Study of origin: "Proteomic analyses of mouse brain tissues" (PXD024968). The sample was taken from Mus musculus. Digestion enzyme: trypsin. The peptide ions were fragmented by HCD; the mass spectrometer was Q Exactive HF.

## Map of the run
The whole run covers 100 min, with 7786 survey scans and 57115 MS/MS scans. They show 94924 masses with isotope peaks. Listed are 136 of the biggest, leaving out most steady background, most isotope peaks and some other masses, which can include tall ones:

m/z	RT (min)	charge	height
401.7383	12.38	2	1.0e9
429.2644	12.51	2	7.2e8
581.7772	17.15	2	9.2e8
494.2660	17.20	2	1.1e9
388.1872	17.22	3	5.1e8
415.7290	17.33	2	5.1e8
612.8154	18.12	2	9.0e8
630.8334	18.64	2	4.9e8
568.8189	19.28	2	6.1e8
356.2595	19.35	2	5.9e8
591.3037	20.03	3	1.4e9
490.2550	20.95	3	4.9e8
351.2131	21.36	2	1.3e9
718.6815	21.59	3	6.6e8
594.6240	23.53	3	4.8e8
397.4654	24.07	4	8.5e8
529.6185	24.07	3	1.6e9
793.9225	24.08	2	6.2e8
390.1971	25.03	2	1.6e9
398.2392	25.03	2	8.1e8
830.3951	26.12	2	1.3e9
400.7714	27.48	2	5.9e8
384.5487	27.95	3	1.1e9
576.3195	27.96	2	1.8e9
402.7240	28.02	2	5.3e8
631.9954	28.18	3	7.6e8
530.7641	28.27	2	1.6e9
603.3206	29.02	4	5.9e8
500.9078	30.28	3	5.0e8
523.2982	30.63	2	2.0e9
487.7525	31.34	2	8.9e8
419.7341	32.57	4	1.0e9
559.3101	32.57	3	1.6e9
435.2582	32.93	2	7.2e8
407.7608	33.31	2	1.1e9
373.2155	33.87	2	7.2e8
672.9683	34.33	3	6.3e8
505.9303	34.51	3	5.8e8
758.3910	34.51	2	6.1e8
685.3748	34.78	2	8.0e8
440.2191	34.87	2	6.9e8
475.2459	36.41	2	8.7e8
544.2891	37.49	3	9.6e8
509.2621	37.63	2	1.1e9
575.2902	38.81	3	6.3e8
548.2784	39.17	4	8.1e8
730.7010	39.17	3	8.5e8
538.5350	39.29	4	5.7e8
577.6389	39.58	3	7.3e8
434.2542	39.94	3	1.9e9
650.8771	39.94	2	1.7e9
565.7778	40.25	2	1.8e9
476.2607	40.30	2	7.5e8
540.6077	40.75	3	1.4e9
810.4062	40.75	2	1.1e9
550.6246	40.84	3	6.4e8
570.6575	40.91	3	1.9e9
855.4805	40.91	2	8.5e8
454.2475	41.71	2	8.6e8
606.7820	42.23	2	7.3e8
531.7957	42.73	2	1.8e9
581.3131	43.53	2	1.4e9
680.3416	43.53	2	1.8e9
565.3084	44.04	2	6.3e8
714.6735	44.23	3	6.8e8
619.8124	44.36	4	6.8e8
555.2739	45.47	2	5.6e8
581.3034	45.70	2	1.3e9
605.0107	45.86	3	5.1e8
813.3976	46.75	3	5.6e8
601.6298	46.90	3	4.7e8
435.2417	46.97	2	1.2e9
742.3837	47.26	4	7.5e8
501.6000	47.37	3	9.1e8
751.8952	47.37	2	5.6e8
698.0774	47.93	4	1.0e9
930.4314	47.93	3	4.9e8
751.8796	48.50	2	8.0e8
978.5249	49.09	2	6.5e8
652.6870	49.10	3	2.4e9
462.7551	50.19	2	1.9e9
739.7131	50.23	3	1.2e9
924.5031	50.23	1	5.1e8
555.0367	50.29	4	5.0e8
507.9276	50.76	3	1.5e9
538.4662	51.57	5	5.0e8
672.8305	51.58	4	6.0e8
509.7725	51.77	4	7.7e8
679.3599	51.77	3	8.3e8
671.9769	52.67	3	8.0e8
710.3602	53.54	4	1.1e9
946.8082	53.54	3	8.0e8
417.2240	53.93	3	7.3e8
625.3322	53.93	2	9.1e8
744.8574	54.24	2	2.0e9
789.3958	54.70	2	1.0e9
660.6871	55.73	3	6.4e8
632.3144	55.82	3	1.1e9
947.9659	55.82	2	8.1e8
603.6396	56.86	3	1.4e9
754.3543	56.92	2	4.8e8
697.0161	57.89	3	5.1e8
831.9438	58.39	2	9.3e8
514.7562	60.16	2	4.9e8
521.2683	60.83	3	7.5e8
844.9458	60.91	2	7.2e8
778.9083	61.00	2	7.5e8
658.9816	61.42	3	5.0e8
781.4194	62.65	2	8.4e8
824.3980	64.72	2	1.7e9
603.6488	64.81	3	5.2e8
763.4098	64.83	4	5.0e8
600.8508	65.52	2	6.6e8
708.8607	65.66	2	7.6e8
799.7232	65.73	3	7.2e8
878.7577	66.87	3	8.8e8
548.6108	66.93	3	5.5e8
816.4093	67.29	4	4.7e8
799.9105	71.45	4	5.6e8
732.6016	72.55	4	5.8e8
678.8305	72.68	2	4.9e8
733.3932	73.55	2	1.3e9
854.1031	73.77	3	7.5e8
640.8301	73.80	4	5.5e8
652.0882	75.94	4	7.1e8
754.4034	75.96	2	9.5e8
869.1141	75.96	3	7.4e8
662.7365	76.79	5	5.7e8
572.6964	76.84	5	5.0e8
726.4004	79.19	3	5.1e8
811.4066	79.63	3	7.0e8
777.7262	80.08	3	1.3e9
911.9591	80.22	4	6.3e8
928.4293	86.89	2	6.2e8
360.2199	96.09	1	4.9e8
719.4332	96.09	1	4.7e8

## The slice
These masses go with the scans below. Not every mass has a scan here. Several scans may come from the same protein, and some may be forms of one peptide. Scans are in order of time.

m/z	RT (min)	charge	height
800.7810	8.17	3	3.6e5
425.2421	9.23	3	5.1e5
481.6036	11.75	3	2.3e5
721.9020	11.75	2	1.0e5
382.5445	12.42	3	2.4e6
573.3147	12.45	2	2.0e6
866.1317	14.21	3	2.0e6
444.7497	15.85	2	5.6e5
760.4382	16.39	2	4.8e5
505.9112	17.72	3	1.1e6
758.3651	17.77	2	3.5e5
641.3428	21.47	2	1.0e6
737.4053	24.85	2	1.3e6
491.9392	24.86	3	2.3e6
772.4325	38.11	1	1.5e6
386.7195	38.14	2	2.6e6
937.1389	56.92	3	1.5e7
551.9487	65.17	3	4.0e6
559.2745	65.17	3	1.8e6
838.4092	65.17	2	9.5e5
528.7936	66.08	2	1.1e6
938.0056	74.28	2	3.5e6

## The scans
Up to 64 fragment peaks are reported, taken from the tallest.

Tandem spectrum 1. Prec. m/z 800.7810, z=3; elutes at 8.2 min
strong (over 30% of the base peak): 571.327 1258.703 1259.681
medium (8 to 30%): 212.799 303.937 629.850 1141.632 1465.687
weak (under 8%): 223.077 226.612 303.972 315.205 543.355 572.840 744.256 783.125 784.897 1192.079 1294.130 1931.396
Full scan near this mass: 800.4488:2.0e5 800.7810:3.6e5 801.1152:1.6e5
Fragment annotation: no ion series assigned
Call: unknown

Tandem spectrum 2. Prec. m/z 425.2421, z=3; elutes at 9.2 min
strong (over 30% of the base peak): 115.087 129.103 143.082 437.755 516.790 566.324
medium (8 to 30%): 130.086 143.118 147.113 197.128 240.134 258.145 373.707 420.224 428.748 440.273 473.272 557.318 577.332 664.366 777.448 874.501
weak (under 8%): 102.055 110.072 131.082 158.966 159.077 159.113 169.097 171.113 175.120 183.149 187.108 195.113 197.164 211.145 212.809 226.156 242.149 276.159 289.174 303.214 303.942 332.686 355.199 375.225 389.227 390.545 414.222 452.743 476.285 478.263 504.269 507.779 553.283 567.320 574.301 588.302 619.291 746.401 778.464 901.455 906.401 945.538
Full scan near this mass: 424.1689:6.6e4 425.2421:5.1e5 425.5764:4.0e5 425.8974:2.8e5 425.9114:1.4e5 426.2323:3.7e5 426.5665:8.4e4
Fragment annotation: 147.113: y1 +K; 303.214: y2 +R; 440.273: y3 +H; 577.332: y4 +H; 664.366: y5 +S; 332.686: y5^2; 777.448: y6 +L; 389.227: y6^2; 874.501: y7 +P; 437.755: y7^2; 945.538: y8 +A; 473.272: y8^2; 516.790: y9^2 +S; 566.324: y10^2 +V; 143.082: b2 +AA; 242.149: b3 +V; 129.103: y1-H2O; 130.086: y1-NH3; 428.748: y7-H2O^2; 507.779: y9-H2O^2; 557.318: y10-H2O^2; 115.087: a2; 131.082: int(SA-CO); 143.118: int(AV-CO); 159.077: int(SA); 159.113: int(VS-CO); 169.097: int(AP); 171.113: int(AV); 183.149: int(PL-CO); 187.108: int(VS); 211.145: int(PL); 240.134: int(AVS-H2O); 258.145: int(AVS); 355.199: int(VSAP); 110.072: immonium H
Call: AAVSAPLSHHRK
ID confidence: 99%

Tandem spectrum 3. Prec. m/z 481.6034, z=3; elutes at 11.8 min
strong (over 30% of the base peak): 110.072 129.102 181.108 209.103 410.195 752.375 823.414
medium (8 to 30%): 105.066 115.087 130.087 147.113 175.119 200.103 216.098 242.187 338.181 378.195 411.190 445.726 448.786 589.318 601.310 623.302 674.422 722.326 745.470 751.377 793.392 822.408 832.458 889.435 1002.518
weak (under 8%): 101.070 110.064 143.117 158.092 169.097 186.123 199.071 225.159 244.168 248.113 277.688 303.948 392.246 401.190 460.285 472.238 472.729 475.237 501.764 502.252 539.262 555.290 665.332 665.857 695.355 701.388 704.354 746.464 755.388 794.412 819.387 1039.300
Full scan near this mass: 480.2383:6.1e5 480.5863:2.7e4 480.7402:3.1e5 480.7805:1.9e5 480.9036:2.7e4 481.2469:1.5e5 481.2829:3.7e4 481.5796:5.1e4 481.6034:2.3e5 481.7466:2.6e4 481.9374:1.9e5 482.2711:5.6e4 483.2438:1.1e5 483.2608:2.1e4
Fragment annotation: 147.113: y1 +K; 460.285: y4 +GKQ; 704.354: y6 +DE; 889.435: y8 +GQ; 1002.518: y9 +L; 501.764: y9^2; 601.310: y11^2 +AQ; 242.187: b2 +LK; 277.688: b5^2 +AQL; 129.102: y1-H2O; 130.087: y1-NH3; 225.159: b2-NH3; 101.070: immonium Q
Call: LKAQLGQDEGKQK
ID confidence: 90%

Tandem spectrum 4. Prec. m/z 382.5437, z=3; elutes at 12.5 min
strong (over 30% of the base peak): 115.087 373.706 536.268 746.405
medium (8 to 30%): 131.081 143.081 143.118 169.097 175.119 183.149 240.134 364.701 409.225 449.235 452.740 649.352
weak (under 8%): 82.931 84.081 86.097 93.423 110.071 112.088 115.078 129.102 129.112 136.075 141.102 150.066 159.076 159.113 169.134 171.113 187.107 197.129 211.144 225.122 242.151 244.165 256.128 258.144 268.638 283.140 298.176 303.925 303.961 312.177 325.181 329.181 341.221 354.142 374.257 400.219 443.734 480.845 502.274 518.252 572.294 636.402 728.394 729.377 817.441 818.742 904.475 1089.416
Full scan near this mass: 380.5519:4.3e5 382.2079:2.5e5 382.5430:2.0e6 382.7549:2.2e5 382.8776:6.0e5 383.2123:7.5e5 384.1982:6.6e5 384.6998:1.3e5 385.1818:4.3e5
Relative to scan 2, this peptide measures about 128.10 Da lighter. Shared peaks include that scan's b2 and b3. Moved by the same mass, divided by the ion's charge: scan 2's y2 to 175.119 (y1 here), y3 to 312.177 (y2 here), y4 to 449.235 (y3 here), y5 to 536.268 (y4 here), y5^2 to 268.638 (y4^2 here).
Fragment annotation: 175.119: y1 +R; 312.177: y2 +H; 449.235: y3 +H; 225.122: y3^2; 536.268: y4 +S; 268.638: y4^2; 649.352: y5 +L; 325.181: y5^2; 746.405: y6 +P; 373.706: y6^2; 817.441: y7 +A; 409.225: y7^2; 904.475: y8 +S; 452.740: y8^2; 502.274: y9^2 +V; 143.081: b2 +AA; 242.151: b3 +V; 329.181: b4 +S; 400.219: b5 +A; 728.394: y6-H2O; 729.377: y6-NH3; 364.701: y6-H2O^2; 443.734: y8-H2O^2; 115.087: a2; 131.081: int(SA-CO); 141.102: int(AP-CO); 143.118: int(AV-CO); 159.076: int(SA); 159.113: int(VS-CO); 169.097: int(AP); 171.113: int(AV); 183.149: int(PL-CO); 187.107: int(VS); 211.144: int(PL); 240.134: int(AVS-H2O); 256.128: int(SAP); 258.144: int(AVS); 298.176: int(PLS); 572.294: int(PLSHH); 86.097: immonium L/I; 110.071: immonium H; 112.088: immonium R-NH3; 129.112: immonium R
Call: AAVSAPLSHHR
ID confidence: 99%

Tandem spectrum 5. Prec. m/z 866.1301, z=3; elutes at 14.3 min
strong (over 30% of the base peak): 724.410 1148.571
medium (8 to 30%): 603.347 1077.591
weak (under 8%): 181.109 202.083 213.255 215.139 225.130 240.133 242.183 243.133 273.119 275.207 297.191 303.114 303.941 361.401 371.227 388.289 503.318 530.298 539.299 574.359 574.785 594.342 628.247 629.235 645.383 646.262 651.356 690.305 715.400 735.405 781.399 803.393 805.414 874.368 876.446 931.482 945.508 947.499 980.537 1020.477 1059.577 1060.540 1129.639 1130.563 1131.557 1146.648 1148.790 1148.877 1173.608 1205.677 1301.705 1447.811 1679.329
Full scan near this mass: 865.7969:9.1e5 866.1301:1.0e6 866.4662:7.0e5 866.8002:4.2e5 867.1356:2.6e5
Fragment annotation: 1059.577: y10; 1173.608: y11 +N; 931.482: y17^2; 242.183: b2 +KI; 530.298: b6; 1131.557: b22-NH3^2
Call: KIGSGSFGDIYLAINITNGEEVAVK picked at isotope +1
ID confidence: 55%

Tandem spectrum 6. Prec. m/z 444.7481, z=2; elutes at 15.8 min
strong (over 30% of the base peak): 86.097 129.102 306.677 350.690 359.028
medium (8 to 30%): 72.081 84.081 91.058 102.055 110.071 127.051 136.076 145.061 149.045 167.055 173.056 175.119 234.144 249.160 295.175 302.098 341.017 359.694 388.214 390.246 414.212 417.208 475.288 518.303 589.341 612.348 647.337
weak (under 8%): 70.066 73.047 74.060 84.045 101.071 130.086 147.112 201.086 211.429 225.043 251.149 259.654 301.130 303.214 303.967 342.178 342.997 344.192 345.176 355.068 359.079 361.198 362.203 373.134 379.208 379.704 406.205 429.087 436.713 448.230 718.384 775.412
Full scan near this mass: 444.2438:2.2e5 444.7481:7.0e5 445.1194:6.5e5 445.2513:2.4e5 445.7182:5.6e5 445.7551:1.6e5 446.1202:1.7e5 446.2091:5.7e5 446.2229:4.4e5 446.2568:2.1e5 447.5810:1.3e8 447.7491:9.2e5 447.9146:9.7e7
Fragment annotation: 147.112: y1 +K; 234.144: y2 +S; 362.203: y3 +Q; 475.288: y4 +L; 612.348: y5 +H; 306.677: y5^2; 775.412: y6 +Y; 388.214: y6^2; 414.212: b3 +IYH; 129.102: y1-H2O; 130.086: y1-NH3; 344.192: y3-H2O; 345.176: y3-NH3; 379.208: y6-H2O^2; 249.160: a2; 84.045: immonium Q-NH3; 84.081: immonium K-NH3; 86.097: immonium L/I; 101.071: immonium Q; 110.071: immonium H; 136.076: immonium Y
Call: IYHLQSK
ID confidence: 90%

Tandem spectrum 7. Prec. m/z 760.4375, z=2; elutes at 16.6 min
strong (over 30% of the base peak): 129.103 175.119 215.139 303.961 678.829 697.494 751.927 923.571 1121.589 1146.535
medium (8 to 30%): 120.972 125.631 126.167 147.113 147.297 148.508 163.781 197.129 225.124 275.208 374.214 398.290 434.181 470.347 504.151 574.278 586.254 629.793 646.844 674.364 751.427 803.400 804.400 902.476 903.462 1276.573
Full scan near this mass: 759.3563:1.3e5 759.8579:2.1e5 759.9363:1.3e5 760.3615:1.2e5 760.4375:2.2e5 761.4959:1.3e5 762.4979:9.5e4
Fragment annotation: no ion series assigned
Call: no reliable match

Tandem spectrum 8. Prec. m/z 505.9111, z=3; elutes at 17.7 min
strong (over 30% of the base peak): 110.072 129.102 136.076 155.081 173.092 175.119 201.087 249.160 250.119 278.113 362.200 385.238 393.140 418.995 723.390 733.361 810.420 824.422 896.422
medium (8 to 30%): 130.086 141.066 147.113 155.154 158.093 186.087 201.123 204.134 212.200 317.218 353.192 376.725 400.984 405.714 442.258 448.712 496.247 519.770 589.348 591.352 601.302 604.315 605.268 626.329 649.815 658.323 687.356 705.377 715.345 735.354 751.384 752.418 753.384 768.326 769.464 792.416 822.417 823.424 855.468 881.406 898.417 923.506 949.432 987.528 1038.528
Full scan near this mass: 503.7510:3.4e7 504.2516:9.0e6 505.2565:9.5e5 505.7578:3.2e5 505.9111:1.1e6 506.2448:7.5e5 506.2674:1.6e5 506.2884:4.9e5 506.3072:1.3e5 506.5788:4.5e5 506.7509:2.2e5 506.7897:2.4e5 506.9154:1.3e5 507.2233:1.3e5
Fragment annotation: 147.113: y1 +K; 723.390: y6; 362.200: y6^2; 810.420: y7 +S; 405.714: y7^2; 923.506: y8 +I; 1038.528: y9 +D; 519.770: y9^2; 601.302: y10^2 +Y; 658.323: y11^2 +N; 201.087: b2 +AE; 129.102: y1-H2O; 130.086: y1-NH3; 705.377: y6-H2O; 353.192: y6-H2O^2; 792.416: y7-H2O; 649.815: y11-NH3^2; 173.092: a2; 393.140: int(NYD); 110.072: immonium H; 136.076: immonium Y
Call: AENYDISPADRHK
ID confidence: 99%

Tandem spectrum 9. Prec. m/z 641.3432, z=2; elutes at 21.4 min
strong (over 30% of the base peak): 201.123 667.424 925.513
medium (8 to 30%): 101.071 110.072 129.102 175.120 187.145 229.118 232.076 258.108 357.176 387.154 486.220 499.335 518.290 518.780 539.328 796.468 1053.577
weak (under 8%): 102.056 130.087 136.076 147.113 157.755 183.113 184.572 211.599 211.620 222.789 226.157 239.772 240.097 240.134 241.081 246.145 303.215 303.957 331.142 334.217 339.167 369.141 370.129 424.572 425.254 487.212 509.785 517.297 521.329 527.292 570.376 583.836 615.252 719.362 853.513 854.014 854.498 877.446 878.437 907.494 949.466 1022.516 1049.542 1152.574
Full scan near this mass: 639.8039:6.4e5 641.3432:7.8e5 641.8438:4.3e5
Fragment annotation: 147.113: y1 +K; 303.215: y2 +R; 499.335: y4 +PV; 570.376: y5 +A; 667.424: y6 +P; 334.217: y6^2; 796.468: y7 +E; 925.513: y8 +E; 1053.577: y9 +Q; 527.292: y9^2; 583.836: y10^2 +L; 229.118: b2 +DL; 357.176: b3 +Q; 486.220: b4 +E; 615.252: b5 +E; 129.102: y1-H2O; 130.087: y1-NH3; 907.494: y8-H2O; 518.290: y9-H2O^2; 518.780: y9-NH3^2; 339.167: b3-H2O; 201.123: a2; 240.097: int(QE-H2O); 258.108: int(QE); 369.141: int(QEE-H2O); 387.154: int(QEE); 101.071: immonium Q; 102.056: immonium E
Call: DLQEEPAPVRK
ID confidence: 99%

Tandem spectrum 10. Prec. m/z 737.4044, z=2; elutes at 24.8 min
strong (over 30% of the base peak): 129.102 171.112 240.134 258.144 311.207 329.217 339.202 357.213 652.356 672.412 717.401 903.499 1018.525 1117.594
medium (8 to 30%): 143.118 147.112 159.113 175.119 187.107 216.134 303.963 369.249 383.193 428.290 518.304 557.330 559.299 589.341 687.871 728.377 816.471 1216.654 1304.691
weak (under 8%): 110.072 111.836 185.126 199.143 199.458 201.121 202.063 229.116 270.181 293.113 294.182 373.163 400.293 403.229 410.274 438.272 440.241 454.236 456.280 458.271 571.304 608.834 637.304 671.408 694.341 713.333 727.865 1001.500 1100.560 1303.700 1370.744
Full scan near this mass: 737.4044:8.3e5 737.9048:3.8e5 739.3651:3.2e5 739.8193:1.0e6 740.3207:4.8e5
Fragment annotation: 175.119: y1 +R; 518.304: y4 +SQK; 589.341: y5 +A; 717.401: y6 +Q; 816.471: y7 +V; 903.499: y8 +S; 1018.525: y9 +D; 1117.594: y10 +V; 559.299: y10^2; 1216.654: y11 +V; 608.834: y11^2; 1303.700: y12 +S; 652.356: y12^2; 687.871: y13^2 +A; 171.112: b2 +VA; 258.144: b3 +S; 357.213: b4 +V; 456.280: b5 +V; 571.304: b6 +D; 1001.500: y9-NH3; 1100.560: y10-NH3; 240.134: b3-H2O; 339.202: b4-H2O; 438.272: b5-H2O; 143.118: a2; 329.217: a4; 159.113: int(SV-CO); 187.107: int(SV); 199.143: int(VV)
Call: VASVVDSVQASQKR
ID confidence: 99%

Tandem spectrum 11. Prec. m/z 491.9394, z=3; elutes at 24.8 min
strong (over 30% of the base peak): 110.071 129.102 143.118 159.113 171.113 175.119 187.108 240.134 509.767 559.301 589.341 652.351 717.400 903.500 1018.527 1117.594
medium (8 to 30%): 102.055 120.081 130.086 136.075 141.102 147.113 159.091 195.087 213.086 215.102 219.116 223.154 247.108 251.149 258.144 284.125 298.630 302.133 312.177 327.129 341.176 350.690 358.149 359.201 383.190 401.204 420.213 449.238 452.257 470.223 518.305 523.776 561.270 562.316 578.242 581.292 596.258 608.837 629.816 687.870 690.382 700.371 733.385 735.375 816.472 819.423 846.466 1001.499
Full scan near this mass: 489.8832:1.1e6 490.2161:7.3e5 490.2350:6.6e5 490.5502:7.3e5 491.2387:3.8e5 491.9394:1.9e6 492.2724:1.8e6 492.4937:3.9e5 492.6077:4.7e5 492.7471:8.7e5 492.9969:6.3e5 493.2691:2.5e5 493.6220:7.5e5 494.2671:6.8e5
Same neutral mass as scan 10, at another charge and at about the same time. Shared peaks include that scan's y7, y8, y9, y10, y10^2, y11^2, y12^2 and y13^2.
Fragment annotation: 175.119: y1 +R; 518.305: y4 +SQK; 589.341: y5 +A; 717.400: y6 +Q; 359.201: y6^2; 816.472: y7 +V; 903.500: y8 +S; 452.257: y8^2; 1018.527: y9 +D; 509.767: y9^2; 1117.594: y10 +V; 559.301: y10^2; 608.837: y11^2 +V; 652.351: y12^2 +S; 687.870: y13^2 +A; 171.113: b2 +VA; 258.144: b3 +S; 700.371: y6-NH3; 350.690: y6-NH3^2; 1001.499: y9-NH3; 240.134: b3-H2O; 143.118: a2; 159.113: int(SV-CO); 187.108: int(SV); 215.102: int(VD); 284.125: int(VDS-H2O); 302.133: int(VDS); 401.204: int(SVVD)
Call: VASVVDSVQASQKR
ID confidence: 99%

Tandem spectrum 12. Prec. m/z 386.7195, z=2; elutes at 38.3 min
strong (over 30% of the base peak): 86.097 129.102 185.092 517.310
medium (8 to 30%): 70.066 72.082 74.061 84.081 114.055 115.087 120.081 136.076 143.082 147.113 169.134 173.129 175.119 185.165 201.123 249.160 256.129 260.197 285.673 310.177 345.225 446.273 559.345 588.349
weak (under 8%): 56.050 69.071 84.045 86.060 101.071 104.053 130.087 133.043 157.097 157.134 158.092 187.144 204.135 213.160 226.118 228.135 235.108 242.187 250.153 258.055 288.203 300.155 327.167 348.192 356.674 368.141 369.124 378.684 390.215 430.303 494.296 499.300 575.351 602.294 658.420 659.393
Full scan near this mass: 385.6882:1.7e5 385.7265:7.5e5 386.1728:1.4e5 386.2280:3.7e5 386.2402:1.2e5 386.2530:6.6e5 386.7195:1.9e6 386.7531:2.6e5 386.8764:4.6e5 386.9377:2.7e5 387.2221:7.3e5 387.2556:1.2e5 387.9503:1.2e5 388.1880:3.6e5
Fragment annotation: 175.119: y1 +R; 288.203: y2 +L; 345.225: y3 +G; 446.273: y4 +T; 517.310: y5 +A; 588.349: y6 +A; 114.055: b1 +(ac)-A; 185.092: b2 +A; 256.129: b3 +A; 327.167: b4 +A; 158.092: y1-NH3; 499.300: y5-H2O; 250.153: y5-H2O^2; 285.673: y6-H2O^2; 86.060: a1; 157.097: a2; 228.135: a3; 115.087: int(AA-CO); 143.082: int(AA); 74.061: immonium T; 86.097: immonium L/I
Call: (ac)-AAAATGLR
ID confidence: 99%

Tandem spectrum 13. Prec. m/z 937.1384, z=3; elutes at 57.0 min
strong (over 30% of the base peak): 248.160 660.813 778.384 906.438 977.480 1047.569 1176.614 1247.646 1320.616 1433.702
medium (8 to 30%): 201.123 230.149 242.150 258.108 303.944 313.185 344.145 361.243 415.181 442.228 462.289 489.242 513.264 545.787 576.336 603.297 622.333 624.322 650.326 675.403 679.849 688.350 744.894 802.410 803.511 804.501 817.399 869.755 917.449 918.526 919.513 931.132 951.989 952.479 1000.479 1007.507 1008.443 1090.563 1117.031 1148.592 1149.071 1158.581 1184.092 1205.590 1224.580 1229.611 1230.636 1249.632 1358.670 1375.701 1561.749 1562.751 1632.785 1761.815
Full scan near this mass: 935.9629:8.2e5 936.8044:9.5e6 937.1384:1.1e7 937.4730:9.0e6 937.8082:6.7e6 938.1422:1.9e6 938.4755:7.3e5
Fragment annotation: no ion series assigned
Call: no reliable match
Seems to contain ions of: ALQEAHQQALDDLQAEEDKVNTLTK, charge 3, m/z 936.81; its peaks: 248.160: y2; 313.185: b3; 361.243: y3; 442.228: b4; 462.289: y4; 513.264: b5; 576.336: y5; 650.326: b6; 675.403: y6; 778.384: b7; 906.438: b8; 918.526: y8; 977.480: b9; 1047.569: y9; 1090.563: b10; 1176.614: y10; 1205.590: b11; 1247.646: y11; 1320.616: b12; 1375.701: y12; 1433.702: b13

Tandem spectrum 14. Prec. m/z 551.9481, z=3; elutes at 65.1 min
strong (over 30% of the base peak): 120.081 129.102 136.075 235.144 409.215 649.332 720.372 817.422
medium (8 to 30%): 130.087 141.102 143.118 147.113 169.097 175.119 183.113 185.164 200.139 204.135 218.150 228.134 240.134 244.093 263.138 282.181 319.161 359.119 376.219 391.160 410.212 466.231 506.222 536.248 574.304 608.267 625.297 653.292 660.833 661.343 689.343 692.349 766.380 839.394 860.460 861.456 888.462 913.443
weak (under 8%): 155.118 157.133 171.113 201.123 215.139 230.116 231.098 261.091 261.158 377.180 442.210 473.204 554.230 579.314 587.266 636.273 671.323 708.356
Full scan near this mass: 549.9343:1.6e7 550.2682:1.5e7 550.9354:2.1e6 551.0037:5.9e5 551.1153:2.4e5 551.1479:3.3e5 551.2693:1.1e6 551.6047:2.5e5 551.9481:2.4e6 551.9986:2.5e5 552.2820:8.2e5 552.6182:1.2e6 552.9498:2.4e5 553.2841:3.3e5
Fragment annotation: 147.113: y1 +K; 376.219: y3 +TQ; 536.248: y4 +C(cam); 649.332: y5 +L; 720.372: y6 +A; 817.422: y7 +P; 409.215: y7^2; 888.462: y8 +A; 263.138: b2 +YV; 377.180: b3 +N; 506.222: b4 +E; 653.292: b5 +F; 766.380: b6 +L; 129.102: y1-H2O; 130.087: y1-NH3; 235.144: a2; 625.297: a5; 141.102: int(AP-CO); 169.097: int(AP); 240.134: int(APA); 244.093: int(NE); 261.158: int(FL); 282.181: int(LAP); 391.160: int(NEF); 442.210: int(PALC(cam)); 120.081: immonium F; 136.075: immonium Y
Call: YVNEFLAPALC(cam)TQK
ID confidence: 99%

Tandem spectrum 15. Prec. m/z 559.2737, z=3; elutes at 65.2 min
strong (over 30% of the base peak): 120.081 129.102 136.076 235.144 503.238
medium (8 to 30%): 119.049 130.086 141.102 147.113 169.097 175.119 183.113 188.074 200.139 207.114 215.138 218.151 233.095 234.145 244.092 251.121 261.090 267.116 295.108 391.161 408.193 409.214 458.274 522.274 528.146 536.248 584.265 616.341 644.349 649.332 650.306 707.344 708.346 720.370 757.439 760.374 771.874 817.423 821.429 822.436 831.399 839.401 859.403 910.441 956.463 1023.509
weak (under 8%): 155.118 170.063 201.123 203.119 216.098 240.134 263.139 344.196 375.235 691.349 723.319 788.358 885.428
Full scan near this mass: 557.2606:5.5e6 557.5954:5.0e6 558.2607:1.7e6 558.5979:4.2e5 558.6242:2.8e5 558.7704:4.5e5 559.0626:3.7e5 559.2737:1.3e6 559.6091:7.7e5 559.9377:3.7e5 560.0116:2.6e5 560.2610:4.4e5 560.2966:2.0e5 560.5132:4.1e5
Relative to scan 14, this peptide measures about 21.98 Da heavier. The peaks in common include scan 14's b2, y1, y4, y5, y6, y7 and y7^2. Shifted by that mass: scan 14's b6 to 788.358.
Fragment annotation: 147.113: y1 +K; 536.248: y4 +C(cam)TQ; 649.332: y5 +L; 720.370: y6 +A; 817.423: y7 +P; 409.214: y7^2; 707.344: y12^2; 263.139: b2 +YV; 788.358: b6; 859.403: b7 +A; 129.102: y1-H2O; 130.086: y1-NH3; 235.144: a2; 831.399: a7; 240.134: int(APA); 120.081: immonium F; 136.076: immonium Y
Call: YVNEFLAPALC(cam)TQK with a sodium ion in place of a proton (+21.982 Da) (unlocalised)
ID confidence: 90%

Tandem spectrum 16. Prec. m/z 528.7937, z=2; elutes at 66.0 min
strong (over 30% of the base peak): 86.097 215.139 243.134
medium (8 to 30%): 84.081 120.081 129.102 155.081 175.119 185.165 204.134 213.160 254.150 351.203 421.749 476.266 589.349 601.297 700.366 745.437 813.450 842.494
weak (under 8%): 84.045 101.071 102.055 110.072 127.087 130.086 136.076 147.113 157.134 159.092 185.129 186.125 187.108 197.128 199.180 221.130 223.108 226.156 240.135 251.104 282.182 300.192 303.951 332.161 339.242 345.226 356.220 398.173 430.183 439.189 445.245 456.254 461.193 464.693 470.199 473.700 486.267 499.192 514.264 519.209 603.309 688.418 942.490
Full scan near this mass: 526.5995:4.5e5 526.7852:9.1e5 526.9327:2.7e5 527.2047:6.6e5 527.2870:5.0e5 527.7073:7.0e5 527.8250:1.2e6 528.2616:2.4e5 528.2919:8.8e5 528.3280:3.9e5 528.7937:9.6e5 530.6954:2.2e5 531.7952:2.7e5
Fragment annotation: 147.113: y1 +K; 204.134: y2 +G; 351.203: y3 +F; 514.264: y4 +Y; 601.297: y5 +S; 700.366: y6 +V; 813.450: y7 +L; 942.490: y8 +E; 243.134: b2 +LE; 356.220: b3 +L; 129.102: y1-H2O; 130.086: y1-NH3; 186.125: y2-H2O; 187.108: y2-NH3; 215.139: a2; 223.108: int(SY-CO); 251.104: int(SY); 282.182: int(LVS-H2O); 300.192: int(LVS); 398.173: int(SYF); 84.045: immonium E-H2O; 84.081: immonium K-NH3; 86.097: immonium L/I; 102.055: immonium E; 120.081: immonium F; 136.076: immonium Y
Call: LELVSYFGK picked at isotope +1
ID confidence: 90%
Probably co-isolated: IVPGVIGLMR, charge 2, m/z 527.82; its peaks: 175.119: y1; 213.160: b2; 476.266: y4; 589.349: y5; 688.418: y6; 745.437: y7; 842.494: y8

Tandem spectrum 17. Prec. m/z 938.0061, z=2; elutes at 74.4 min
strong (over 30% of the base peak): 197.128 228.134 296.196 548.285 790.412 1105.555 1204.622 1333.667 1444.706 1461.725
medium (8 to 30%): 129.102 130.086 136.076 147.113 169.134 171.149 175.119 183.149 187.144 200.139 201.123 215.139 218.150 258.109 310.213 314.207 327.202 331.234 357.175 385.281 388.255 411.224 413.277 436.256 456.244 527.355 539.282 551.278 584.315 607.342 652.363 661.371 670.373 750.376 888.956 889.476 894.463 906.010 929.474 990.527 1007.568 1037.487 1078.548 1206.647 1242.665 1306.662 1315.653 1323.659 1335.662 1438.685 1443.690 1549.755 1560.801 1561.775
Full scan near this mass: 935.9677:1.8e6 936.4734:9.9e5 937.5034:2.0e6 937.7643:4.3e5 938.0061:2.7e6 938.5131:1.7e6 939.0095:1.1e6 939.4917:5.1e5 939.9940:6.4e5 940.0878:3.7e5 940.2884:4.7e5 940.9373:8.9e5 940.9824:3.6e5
Fragment annotation: 147.113: y1 +K; 331.234: y3 +AL; 388.255: y4 +G; 548.285: y5 +C(cam); 661.371: y6 +I; 790.412: y7 +E; 889.476: y8 +V; 990.527: y9 +T; 1105.555: y10 +D; 1204.622: y11 +V; 1333.667: y12 +E; 1461.725: y13 +Q; 1560.801: y14 +V; 215.139: b2 +IT; 314.207: b3 +V; 413.277: b4 +V; 670.373: b6 +QE; 129.102: y1-H2O; 130.086: y1-NH3; 1315.653: y12-H2O; 1444.706: y13-NH3; 197.128: b2-H2O; 296.196: b3-H2O; 652.363: b6-H2O; 187.144: a2; 385.281: a4; 200.139: int(VQ-CO); 201.123: int(TV); 228.134: int(VQ); 258.109: int(QE); 327.202: int(VVQ); 357.175: int(VQE); 456.244: int(VVQE)
Call: ITVVQEVDTVEIC(cam)GALK picked at isotope +1
ID confidence: 90%

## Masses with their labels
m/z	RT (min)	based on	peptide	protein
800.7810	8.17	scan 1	no label	-
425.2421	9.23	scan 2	AAVSAPLSHHRK	Hrc
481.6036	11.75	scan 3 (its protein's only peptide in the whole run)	LKAQLGQDEGKQK	Hars1 (rests on one peptide)
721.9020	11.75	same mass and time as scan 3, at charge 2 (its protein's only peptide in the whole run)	LKAQLGQDEGKQK	Hars1 (rests on one peptide)
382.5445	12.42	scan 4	AAVSAPLSHHR	Hrc
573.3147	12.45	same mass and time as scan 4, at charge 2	AAVSAPLSHHR	Hrc
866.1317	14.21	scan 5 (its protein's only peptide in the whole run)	KIGSGSFGDIYLAINITNGEEVAVK picked at isotope +1 (uncertain)	Csnk1a1, if the peptide is right (rests on one peptide)
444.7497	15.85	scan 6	IYHLQSK	Pitpna
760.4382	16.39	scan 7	no label	-
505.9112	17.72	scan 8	AENYDISPADRHK	Uba1
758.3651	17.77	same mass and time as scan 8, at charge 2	AENYDISPADRHK	Uba1
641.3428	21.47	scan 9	DLQEEPAPVRK	Lrpprc
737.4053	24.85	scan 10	VASVVDSVQASQKR	Cavin4
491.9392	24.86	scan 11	VASVVDSVQASQKR	Cavin4
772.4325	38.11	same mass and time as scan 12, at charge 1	(ac)-AAAATGLR	Ndufa6
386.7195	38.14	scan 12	(ac)-AAAATGLR	Ndufa6
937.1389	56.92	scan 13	no label	-
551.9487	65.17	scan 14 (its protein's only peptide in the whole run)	YVNEFLAPALC(cam)TQK	Eno1 (rests on one peptide)
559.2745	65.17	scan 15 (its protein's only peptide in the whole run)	YVNEFLAPALC(cam)TQK + a sodium ion in place of a proton (+21.982 Da) (site open)	Eno1 (rests on one peptide)
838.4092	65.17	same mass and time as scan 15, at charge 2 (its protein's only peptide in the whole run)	YVNEFLAPALC(cam)TQK + a sodium ion in place of a proton (+21.982 Da) (site open)	Eno1 (rests on one peptide)
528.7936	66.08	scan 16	LELVSYFGK picked at isotope +1	Cnp
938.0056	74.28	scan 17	ITVVQEVDTVEIC(cam)GALK picked at isotope +1	Gpd1

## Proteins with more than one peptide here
- Scans 2 and 4: 2 peptides of Histidine-rich calcium-binding protein (Hrc, Q9WVE4). These scans cover residues 588-599 of its 738 residues.